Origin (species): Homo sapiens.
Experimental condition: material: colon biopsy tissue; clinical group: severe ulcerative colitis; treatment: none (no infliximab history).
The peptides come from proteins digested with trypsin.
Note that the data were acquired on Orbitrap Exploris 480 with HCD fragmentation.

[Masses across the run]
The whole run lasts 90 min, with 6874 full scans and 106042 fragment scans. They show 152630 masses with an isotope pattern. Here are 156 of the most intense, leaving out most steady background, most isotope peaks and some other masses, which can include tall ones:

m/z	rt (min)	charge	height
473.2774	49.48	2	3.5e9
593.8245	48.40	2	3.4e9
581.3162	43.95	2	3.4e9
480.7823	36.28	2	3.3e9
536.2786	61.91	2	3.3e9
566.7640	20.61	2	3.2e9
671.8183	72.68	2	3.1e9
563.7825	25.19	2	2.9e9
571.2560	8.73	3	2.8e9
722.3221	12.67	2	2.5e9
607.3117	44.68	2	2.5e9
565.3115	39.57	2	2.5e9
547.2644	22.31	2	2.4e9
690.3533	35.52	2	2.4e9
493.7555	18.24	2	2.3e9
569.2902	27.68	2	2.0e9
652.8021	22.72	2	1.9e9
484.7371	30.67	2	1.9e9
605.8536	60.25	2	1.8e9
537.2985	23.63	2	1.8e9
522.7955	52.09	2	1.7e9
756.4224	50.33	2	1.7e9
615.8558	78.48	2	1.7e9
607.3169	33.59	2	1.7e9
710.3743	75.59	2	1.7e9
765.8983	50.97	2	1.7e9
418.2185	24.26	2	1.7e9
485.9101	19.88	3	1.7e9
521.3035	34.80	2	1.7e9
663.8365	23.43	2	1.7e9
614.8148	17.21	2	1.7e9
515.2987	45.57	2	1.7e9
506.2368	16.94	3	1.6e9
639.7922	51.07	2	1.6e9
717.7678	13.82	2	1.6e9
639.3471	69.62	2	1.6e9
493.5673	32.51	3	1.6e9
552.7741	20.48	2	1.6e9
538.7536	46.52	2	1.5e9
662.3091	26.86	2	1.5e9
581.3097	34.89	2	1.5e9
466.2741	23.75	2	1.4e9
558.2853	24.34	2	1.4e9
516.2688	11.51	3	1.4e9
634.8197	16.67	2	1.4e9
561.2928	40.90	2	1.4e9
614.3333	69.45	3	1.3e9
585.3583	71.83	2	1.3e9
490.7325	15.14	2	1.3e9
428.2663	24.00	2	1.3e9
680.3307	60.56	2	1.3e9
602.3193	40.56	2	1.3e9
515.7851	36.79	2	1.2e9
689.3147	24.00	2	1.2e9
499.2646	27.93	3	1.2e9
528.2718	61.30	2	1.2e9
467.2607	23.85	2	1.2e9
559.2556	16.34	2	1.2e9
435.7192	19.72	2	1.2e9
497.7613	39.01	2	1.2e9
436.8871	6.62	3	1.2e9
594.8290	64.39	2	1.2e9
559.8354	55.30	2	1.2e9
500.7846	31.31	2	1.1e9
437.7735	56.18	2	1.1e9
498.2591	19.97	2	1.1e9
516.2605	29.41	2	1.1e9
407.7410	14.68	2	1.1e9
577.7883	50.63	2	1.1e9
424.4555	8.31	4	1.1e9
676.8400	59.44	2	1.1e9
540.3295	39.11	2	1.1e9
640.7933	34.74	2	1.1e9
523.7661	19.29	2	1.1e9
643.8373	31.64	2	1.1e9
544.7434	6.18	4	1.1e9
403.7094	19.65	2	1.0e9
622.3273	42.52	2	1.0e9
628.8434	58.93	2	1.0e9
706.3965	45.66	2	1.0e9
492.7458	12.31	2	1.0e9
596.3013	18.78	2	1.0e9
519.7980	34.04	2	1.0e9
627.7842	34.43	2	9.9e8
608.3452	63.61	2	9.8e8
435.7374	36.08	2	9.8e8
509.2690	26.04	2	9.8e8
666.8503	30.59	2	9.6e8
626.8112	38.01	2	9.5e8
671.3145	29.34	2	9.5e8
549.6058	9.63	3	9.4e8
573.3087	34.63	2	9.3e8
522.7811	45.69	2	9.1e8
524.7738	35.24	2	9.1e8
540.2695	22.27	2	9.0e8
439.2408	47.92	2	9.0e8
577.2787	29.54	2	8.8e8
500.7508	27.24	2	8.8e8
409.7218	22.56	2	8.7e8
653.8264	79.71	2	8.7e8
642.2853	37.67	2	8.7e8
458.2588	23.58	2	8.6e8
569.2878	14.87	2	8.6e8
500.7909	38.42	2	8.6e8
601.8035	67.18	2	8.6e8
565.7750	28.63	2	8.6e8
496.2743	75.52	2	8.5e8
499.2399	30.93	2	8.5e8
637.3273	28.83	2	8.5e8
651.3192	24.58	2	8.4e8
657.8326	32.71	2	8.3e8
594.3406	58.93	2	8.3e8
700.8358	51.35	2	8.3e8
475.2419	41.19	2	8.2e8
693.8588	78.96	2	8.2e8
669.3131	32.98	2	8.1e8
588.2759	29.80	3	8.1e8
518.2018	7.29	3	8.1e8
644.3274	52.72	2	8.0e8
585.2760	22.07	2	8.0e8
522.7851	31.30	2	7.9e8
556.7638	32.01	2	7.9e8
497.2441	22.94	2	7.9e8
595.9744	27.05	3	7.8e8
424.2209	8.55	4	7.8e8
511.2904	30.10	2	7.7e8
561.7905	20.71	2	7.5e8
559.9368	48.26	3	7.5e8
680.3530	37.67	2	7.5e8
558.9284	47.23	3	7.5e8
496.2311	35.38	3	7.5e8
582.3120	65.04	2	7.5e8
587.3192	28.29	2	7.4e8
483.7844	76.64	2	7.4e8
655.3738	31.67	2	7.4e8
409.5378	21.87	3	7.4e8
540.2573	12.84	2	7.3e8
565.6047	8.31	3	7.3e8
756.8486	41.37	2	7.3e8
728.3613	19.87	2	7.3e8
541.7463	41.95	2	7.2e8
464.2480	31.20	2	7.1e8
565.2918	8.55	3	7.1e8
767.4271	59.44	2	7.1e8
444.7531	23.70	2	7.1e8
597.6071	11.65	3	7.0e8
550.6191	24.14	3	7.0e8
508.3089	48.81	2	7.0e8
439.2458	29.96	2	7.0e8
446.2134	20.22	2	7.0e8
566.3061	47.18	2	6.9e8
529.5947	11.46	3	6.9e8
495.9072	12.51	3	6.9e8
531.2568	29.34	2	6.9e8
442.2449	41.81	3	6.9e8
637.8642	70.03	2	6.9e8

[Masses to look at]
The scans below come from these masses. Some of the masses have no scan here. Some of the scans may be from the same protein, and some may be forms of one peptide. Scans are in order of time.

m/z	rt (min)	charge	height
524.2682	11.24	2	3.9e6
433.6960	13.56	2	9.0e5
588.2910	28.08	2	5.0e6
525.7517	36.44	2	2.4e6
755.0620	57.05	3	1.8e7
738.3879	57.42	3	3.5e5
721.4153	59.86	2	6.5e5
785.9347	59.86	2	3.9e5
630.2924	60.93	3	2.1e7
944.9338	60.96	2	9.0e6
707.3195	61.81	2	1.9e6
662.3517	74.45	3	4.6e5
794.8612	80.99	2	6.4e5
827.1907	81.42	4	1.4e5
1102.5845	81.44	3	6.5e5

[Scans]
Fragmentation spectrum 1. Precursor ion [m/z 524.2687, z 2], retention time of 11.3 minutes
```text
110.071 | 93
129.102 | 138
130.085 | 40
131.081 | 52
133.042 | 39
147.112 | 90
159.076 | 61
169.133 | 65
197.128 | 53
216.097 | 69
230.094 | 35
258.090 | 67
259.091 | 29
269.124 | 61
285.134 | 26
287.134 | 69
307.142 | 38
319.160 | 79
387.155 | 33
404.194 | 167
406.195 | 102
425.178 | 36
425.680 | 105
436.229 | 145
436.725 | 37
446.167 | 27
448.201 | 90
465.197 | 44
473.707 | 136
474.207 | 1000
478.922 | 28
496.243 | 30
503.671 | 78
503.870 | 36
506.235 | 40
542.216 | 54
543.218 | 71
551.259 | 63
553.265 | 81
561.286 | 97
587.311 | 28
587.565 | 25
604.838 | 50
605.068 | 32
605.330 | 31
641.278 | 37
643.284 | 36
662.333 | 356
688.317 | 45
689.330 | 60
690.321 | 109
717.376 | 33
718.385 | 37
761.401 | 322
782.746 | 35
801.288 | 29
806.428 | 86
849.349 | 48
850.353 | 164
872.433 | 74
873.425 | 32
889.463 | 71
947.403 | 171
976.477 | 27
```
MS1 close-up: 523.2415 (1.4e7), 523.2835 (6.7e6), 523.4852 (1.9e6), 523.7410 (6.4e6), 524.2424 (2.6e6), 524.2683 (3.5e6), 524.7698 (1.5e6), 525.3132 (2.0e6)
Proposed peptide: ASQVTLEGDK
Probability: 99%
Annotated peaks: y1-H2O (129.102), y1-NH3 (130.085), a2 (131.081), y1 (147.112), b2 (159.076), b3-H2O (269.124), b3 (287.134), y3 (319.160), y8-H2O(2+) (436.229), y8-NH3(2+) (436.725), y4 (448.201), y5 (561.286), y6 (662.333), y7 (761.401), y8-NH3 (872.433), y8 (889.463)

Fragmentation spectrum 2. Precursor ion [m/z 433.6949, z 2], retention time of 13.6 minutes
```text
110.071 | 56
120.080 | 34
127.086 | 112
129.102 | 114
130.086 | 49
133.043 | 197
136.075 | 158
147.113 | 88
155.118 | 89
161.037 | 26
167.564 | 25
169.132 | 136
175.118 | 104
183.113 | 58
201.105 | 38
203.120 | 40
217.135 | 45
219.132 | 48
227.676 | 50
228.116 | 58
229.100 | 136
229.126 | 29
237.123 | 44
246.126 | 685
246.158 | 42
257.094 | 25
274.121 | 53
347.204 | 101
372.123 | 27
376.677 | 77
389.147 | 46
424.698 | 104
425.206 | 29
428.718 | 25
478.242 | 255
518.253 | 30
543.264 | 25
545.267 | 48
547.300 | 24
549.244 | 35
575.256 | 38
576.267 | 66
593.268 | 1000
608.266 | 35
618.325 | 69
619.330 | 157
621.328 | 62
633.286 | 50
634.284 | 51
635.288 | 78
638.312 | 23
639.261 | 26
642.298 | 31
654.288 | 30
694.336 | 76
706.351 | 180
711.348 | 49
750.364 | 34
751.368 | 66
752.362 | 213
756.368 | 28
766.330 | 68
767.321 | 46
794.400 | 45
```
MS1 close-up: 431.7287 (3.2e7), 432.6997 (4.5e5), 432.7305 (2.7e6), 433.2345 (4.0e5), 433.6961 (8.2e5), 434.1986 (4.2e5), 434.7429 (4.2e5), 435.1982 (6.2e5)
Proposed peptide: C[+57.0215]LDMTAR
Probability: 99%
Annotated peaks: a1 (133.043), y1 (175.118), y2-NH3 (229.126), a2 (246.126), y2 (246.158), b2 (274.121), y3 (347.204), b3 (389.147), y4 (478.242), y5-H2O (575.256), y5 (593.268), y6 (706.351)

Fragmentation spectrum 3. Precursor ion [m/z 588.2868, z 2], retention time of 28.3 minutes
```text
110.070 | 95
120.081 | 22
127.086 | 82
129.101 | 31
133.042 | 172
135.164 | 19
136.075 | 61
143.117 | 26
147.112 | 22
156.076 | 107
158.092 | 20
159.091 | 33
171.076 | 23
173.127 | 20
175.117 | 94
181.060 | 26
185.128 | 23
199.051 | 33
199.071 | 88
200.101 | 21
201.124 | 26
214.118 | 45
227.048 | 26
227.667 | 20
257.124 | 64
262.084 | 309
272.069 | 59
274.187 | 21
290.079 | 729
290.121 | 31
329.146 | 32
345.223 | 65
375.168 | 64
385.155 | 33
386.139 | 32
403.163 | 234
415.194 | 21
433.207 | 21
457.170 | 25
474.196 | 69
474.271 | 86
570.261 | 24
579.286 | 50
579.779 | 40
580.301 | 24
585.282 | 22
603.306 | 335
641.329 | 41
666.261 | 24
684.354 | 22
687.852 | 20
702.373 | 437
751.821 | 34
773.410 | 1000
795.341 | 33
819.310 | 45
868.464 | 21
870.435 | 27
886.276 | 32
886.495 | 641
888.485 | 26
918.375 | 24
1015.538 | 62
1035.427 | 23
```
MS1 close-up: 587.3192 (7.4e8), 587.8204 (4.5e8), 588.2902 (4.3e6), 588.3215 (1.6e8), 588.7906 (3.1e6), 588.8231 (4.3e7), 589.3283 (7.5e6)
Proposed peptide: C[+57.0215]EIAVEEAVR
Probability: 99%
Annotated peaks: a1 (133.042), y1-NH3 (158.092), y1 (175.117), internal-IA (185.128), a2 (262.084), b2-H2O (272.069), y2 (274.187), b2 (290.079), y3 (345.223), a3 (375.168), b3-H2O (385.155), b3 (403.163), b4 (474.196), parent-H2O(2+) (579.286), parent-NH3(2+) (579.779), y5 (603.306), y6 (702.373), y7 (773.410), y8 (886.495), y9 (1015.538)

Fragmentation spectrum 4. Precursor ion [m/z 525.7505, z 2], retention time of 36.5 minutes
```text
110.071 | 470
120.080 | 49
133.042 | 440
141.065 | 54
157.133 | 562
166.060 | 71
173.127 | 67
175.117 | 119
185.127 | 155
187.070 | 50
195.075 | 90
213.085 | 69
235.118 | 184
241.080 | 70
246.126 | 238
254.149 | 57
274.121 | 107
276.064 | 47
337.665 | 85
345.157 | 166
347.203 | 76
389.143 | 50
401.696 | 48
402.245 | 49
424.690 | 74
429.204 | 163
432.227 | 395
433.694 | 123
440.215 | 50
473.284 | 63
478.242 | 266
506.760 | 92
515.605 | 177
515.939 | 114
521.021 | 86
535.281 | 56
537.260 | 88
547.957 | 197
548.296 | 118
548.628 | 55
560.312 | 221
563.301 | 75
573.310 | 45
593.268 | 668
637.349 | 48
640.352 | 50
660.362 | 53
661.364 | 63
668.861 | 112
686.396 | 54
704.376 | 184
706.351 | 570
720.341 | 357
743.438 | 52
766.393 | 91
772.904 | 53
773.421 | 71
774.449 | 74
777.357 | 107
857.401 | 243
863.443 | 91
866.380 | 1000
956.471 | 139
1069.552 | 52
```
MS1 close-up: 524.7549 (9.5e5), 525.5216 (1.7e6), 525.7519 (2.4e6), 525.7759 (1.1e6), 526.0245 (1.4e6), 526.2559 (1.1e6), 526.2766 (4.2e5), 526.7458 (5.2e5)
Compared with scan 2, this peptide measures about 184.11 Da heavier. The peaks in common include scan 2's y1, y3, y4, y5 and y6.
Proposed peptide: ALC[+57.0215]LDMTAR
Probability: 90%
Annotated peaks: Imm-C(cam) (133.042), a2 (157.133), y1 (175.117), b2 (185.127), b3 (345.157), y3 (347.203), internal-C[+57.0215]LD (389.143), y7-H2O(2+) (424.690), y7(2+) (433.694), y4 (478.242), y5 (593.268), y6 (706.351), y7 (866.380)

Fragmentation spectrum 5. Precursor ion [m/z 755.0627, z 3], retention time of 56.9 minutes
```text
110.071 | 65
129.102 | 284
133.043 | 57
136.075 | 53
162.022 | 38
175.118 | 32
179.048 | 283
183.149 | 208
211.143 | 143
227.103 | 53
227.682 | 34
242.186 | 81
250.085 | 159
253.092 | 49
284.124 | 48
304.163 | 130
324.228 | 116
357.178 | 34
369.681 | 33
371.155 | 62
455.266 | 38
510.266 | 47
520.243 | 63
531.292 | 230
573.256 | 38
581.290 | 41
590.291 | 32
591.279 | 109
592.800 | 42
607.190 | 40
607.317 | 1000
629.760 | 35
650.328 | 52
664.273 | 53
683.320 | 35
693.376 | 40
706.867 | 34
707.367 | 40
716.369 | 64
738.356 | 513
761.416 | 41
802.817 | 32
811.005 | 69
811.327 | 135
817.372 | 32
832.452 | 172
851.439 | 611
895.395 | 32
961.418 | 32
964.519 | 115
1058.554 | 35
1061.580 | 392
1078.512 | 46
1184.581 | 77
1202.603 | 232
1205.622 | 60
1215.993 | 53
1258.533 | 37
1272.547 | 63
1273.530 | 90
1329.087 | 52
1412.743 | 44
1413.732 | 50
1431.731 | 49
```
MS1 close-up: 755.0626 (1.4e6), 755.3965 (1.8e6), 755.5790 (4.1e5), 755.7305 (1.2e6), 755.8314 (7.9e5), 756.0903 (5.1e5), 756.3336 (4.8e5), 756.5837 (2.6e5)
Proposed peptide: LKPSTAYAPEGSPILMPAYTR
Probability: 99%
Annotated peaks: Imm-Y (136.075), y1 (175.118), internal-PI-CO (183.149), internal-PI (211.143), internal-PE (227.103), b2 (242.186), internal-PEG (284.124), y5(2+) (304.163), internal-PIL (324.228), internal-PSTA (357.178), y6(2+) (369.681), internal-PEGS (371.155), internal-PILM (455.266), y4 (510.266), y9(2+) (531.292), internal-PEGSPI (581.290), y5-NH3 (590.291), internal-PSTAYA (591.279), b12-H2O(2+) (592.800), y5 (607.317), b13(2+) (650.328), b14(2+) (706.867), y13-H2O(2+) (707.367), y13(2+) (716.369), y6 (738.356), b7 (761.416), b8 (832.452), y7 (851.439), y8 (964.519), b10 (1058.554), y9 (1061.580), b12-H2O (1184.581), b12 (1202.603), y11 (1205.622), b14 (1412.743), y13-H2O (1413.732), y13 (1431.731)

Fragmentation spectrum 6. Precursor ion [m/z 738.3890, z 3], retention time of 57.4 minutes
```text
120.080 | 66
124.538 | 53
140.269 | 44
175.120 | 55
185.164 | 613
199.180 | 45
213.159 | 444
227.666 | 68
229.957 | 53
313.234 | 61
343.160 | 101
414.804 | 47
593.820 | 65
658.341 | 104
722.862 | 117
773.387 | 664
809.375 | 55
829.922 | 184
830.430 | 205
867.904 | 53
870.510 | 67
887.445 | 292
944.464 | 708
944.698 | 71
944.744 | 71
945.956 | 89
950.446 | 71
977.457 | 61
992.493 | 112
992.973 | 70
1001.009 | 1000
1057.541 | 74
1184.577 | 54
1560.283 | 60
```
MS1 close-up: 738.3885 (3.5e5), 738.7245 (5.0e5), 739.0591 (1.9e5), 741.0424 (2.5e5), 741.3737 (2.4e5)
Proposed peptide: VILNDITEEC[+57.0215]RPPSSLITR
Probability: 99%
Annotated peaks: y1 (175.120), a2 (185.164), b2 (213.159), internal-LND (343.160), y10(2+) (593.820), y11(2+) (658.341), y12(2+) (722.862), y13(2+) (773.387), y14(2+) (829.922), y14(2+) iso1 (830.430), y8 (870.510), y15(2+) (887.445), y16(2+) (944.464), y17-NH3(2+) (992.493), y17(2+) (1001.009), y18(2+) (1057.541)

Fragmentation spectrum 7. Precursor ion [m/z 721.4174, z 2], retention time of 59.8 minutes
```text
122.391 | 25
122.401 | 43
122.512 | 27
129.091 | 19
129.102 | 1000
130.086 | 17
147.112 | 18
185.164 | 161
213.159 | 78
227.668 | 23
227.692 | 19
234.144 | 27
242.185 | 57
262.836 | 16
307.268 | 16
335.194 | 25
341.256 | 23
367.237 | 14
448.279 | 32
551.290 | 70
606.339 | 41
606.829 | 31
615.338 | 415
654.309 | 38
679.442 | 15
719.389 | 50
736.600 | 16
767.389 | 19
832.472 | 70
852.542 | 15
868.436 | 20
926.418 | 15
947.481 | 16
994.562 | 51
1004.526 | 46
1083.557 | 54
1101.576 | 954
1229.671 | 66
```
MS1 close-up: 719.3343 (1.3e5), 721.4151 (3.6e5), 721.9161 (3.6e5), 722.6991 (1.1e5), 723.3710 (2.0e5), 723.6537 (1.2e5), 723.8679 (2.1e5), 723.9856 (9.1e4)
Proposed peptide: VIKPGDLGVDLTSK
Probability: 99%
Annotated peaks: y1-H2O (129.102), y1-NH3 (130.086), y1 (147.112), a2 (185.164), b2 (213.159), y2 (234.144), internal-IK (242.185), y3 (335.194), b3 (341.256), y4 (448.279), y11(2+) (551.290), y12-H2O(2+) (606.339), y12-NH3(2+) (606.829), y12(2+) (615.338), y7 (719.389), y8 (832.472), b10 (994.562), y10 (1004.526), y11-H2O (1083.557), y11 (1101.576), y12 (1229.671)

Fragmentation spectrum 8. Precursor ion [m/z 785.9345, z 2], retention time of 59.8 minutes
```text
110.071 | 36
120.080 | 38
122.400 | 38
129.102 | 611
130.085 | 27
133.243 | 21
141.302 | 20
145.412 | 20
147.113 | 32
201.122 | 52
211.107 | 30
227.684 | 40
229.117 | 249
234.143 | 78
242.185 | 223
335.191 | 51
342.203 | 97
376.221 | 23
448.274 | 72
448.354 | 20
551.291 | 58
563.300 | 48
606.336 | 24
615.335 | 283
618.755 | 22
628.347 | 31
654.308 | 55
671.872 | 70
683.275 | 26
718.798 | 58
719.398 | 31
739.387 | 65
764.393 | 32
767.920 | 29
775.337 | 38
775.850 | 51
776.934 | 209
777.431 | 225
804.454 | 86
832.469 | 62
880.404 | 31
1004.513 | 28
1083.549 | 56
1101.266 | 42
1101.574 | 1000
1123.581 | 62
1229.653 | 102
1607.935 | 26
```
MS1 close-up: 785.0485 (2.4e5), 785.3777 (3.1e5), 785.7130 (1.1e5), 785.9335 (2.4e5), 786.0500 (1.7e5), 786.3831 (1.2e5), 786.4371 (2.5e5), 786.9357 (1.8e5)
Against scan 7, this peptide measures about 129.03 Da heavier. The two peak together, so the shorter may have broken off the longer in the ion source. The peaks in common include that scan's y4, y7, y8, y10, y11, y11(2+), y12 and y12(2+). Moved by the same mass: scan 7's b10 to 1123.581 (b11 here).
Proposed peptide: EVIKPGDLGVDLTSK
Probability: 99%
Annotated peaks: y1-H2O (129.102), y1-NH3 (130.085), y1 (147.113), a2 (201.122), b2-H2O (211.107), b2 (229.117), y2 (234.143), internal-IK (242.185), y3 (335.191), b3 (342.203), y4 (448.274), y11(2+) (551.291), y5 (563.300), y12-H2O(2+) (606.336), y12(2+) (615.335), y13(2+) (671.872), y7 (719.398), b7 (739.387), parent-H2O(2+) (776.934), parent-NH3(2+) (777.431), y8 (832.469), y10 (1004.513), y11-H2O (1083.549), y11 (1101.574), b11 (1123.581), y12 (1229.653)

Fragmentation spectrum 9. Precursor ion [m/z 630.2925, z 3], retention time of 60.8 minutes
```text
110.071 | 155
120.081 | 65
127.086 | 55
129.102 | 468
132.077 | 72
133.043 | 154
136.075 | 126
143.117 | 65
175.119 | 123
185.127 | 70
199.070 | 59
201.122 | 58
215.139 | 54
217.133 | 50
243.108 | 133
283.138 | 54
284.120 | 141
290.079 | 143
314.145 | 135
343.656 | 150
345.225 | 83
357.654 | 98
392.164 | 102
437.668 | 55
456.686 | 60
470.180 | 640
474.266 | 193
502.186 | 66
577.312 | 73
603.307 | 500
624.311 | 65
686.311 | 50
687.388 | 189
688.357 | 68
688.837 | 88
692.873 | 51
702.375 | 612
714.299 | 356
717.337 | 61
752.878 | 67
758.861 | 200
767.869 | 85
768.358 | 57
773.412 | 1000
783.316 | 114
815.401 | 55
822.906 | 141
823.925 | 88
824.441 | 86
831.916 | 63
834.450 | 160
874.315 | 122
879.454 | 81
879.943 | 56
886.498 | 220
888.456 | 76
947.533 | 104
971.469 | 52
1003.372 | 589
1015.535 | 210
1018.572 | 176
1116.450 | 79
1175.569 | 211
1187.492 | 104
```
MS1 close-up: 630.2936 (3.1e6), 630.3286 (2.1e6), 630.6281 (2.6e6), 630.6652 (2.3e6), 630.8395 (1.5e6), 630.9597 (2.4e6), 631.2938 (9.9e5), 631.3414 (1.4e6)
Compared with scan 3, the neutral mass is about 713.30 Da heavier. Shared peaks include that scan's y1, y3, y5, y6, y7, y8 and y9. Moved by the same mass: that scan's b2 to 1003.372 (b8 here), b3 to 1116.450 (b9 here), b4 to 1187.492 (b10 here).
Proposed peptide: HSMNPFC[+57.0215]EIAVEEAVR
Probability: 99%
Annotated peaks: Imm-H (110.071), Imm-F (120.081), Imm-C(cam) (133.043), y1 (175.119), internal-IA (185.127), b5(2+) (284.120), internal-C[+57.0215]E (290.079), y3 (345.225), b6(2+) (357.654), b7(2+) (437.668), b4 (470.180), y4 (474.266), b8(2+) (502.186), y5 (603.307), y6 (702.375), b6 (714.299), y13-NH3(2+) (758.861), y7 (773.412), y8 (886.498), b8 (1003.372), y9 (1015.535), b9 (1116.450), y10 (1175.569), b10 (1187.492)

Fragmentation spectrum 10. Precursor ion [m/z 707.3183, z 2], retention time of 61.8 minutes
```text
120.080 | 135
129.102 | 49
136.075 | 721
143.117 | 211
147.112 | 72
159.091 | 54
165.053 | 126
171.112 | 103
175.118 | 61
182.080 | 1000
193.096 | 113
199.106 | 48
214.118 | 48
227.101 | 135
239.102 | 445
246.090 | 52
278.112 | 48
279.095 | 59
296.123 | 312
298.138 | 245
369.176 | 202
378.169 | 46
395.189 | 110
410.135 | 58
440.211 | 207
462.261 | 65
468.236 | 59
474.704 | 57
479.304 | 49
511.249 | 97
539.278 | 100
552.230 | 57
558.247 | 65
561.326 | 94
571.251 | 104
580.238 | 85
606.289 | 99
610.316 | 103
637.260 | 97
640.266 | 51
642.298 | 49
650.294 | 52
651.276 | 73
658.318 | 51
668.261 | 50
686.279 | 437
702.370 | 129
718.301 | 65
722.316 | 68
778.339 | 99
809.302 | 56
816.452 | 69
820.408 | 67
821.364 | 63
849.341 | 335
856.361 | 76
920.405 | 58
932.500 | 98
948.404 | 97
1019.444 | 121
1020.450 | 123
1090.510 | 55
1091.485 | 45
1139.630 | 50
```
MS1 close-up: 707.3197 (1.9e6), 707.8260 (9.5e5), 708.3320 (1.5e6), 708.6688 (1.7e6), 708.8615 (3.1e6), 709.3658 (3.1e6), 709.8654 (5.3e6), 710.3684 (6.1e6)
Proposed peptide: AVPEAAAMDYVGGY
Probability: 99%
Annotated peaks: Imm-Y (136.075), a2 (143.117), b2 (171.112), y1 (182.080), internal-AAA (214.118), y2 (239.102), y3-H2O (278.112), y3 (296.123), internal-PEA (298.138), internal-PEAA (369.176), y4 (395.189), internal-MDY (410.135), internal-PEAAA (440.211), b6 (539.278), y5 (558.247), internal-PEAAAM (571.251), b7 (610.316), b10 (1019.444), b10 iso1 (1020.450)

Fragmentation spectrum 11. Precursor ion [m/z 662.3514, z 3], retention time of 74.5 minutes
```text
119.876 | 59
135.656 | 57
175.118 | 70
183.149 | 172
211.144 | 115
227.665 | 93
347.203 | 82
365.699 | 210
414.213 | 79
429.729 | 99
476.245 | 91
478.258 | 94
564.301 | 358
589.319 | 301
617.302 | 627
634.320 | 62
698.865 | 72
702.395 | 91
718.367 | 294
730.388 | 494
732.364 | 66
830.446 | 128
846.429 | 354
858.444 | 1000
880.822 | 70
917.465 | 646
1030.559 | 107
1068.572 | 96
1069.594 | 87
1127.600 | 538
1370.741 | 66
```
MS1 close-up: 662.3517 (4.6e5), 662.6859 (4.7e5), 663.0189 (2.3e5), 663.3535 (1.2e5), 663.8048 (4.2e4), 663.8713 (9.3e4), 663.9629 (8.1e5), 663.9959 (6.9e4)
Proposed peptide: RLESMLQPLAQELEATR
Probability: 99%
Annotated peaks: y1 (175.118), internal-PL-CO (183.149), internal-PL (211.144), y3 (347.203), b6(2+) (365.699), b7(2+) (429.729), y4 (476.245), b8(2+) (478.258), y10(2+) (564.301), b5 (617.302), b12(2+) (698.865), a6 (702.395), y6 (718.367), b6 (730.388), y7 (846.429), b7 (858.444), y8 (917.465), y9 (1030.559), b9 (1068.572), y10 (1127.600)

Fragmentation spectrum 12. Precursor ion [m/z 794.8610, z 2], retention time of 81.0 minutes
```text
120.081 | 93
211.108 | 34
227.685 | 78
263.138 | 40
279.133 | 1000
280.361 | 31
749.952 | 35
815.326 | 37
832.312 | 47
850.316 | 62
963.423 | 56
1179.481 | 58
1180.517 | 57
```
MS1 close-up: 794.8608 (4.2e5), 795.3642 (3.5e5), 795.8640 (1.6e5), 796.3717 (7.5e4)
Proposed peptide: QEGETSSMIFSIPY
Probability: 60%
Annotated peaks: Imm-F (120.081), y2 (279.133), b8-H2O (832.312), b8 (850.316), b9 (963.423), b11-H2O (1179.481)

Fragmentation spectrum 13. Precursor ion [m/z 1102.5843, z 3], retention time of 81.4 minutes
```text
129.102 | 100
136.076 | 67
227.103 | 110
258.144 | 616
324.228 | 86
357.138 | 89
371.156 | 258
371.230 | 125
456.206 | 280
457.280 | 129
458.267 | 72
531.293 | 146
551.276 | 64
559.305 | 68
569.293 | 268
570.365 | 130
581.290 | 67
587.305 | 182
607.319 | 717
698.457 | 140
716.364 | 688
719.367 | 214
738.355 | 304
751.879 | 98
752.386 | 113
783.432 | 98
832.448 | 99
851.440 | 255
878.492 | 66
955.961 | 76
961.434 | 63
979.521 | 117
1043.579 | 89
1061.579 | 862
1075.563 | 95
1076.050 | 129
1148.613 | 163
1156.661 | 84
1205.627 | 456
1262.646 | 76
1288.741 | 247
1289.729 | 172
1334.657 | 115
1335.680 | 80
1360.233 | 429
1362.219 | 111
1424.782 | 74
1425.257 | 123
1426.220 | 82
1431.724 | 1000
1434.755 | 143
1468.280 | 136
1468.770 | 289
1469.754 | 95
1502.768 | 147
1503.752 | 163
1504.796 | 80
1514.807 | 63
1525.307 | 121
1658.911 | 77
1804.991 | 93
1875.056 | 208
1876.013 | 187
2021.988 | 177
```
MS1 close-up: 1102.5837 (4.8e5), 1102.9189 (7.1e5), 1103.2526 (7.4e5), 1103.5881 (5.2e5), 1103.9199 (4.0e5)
Relative to scan 5, the neutral mass is about 1042.56 Da heavier. The peaks in common include that scan's y5, y6, y7, y9, y9(2+), y11, y13 and y13(2+). Shifted by that mass: that scan's b8 to 1875.056 (b18 here).
Proposed peptide: SAVLSEPVLFLKPSTAYAPEGSPILMPAYTR
Probability: 99%
Annotated peaks: Imm-Y (136.076), internal-EP (227.103), b3 (258.144), internal-PIL (324.228), internal-PEGS (371.156), b4 (371.230), internal-PVLF (457.280), b5 (458.267), y9(2+) (531.293), a6 (559.305), b6-H2O (569.293), internal-PVLFL (570.365), internal-PEGSPI (581.290), b6 (587.305), y5 (607.319), internal-PVLFLK (698.457), y13(2+) (716.364), y6 (738.355), y14(2+) (751.879), y14(2+) iso1 (752.386), b8 (783.432), y7 (851.440), b9-H2O (878.492), b10 (1043.579), y9 (1061.579), y20(2+) (1075.563), y10 (1148.613), b11 (1156.661), y11 (1205.627), y12 (1334.657), y25(2+) (1360.233), b28-H2O(2+) (1425.257), y13 (1431.724), y27(2+) (1468.280), y27(2+) iso1 (1468.770), y14 (1502.768), b18 (1875.056), y19 (2021.988)

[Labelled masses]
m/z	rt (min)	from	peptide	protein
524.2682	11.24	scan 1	ASQVTLEGDK	ETFB
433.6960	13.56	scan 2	C[+57.0215]LDMTAR	FAHD1
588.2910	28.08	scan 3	C[+57.0215]EIAVEEAVR	ETFB
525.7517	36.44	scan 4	ALC[+57.0215]LDMTAR	FAHD1
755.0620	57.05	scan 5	LKPSTAYAPEGSPILMPAYTR	FAHD1
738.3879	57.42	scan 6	VILNDITEEC[+57.0215]RPPSSLITR	ILKAP
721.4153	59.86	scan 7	VIKPGDLGVDLTSK	ETFB
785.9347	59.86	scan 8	EVIKPGDLGVDLTSK	ETFB
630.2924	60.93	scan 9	HSMNPFC[+57.0215]EIAVEEAVR	ETFB
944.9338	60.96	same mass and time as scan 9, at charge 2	HSMNPFC[+57.0215]EIAVEEAVR	ETFB
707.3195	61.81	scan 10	AVPEAAAMDYVGGY	FAHD1
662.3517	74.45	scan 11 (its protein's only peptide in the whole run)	RLESMLQPLAQELEATR	FYCO1 (rests on one peptide)
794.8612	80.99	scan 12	QEGETSSMIFSIPY (uncertain)	FAHD1, if the peptide is right
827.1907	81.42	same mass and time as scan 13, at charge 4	SAVLSEPVLFLKPSTAYAPEGSPILMPAYTR	FAHD1
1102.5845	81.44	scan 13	SAVLSEPVLFLKPSTAYAPEGSPILMPAYTR	FAHD1

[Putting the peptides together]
- Scans 1, 3, 7, 8 and 9: 5 peptides of Electron transfer flavoprotein subunit beta (ETFB, P38117). These scans cover residues 36-51, 150-159 and 207-221 of its 255 residues.
- Scans 2, 4, 5, 10 and 13: 5 peptides of Oxaloacetate tautomerase FAHD1, mitochondrial (FAHD1, Q6P587). These scans cover residues 33-63 and 81-103 of its 221 residues. Scan 12 may belong here too.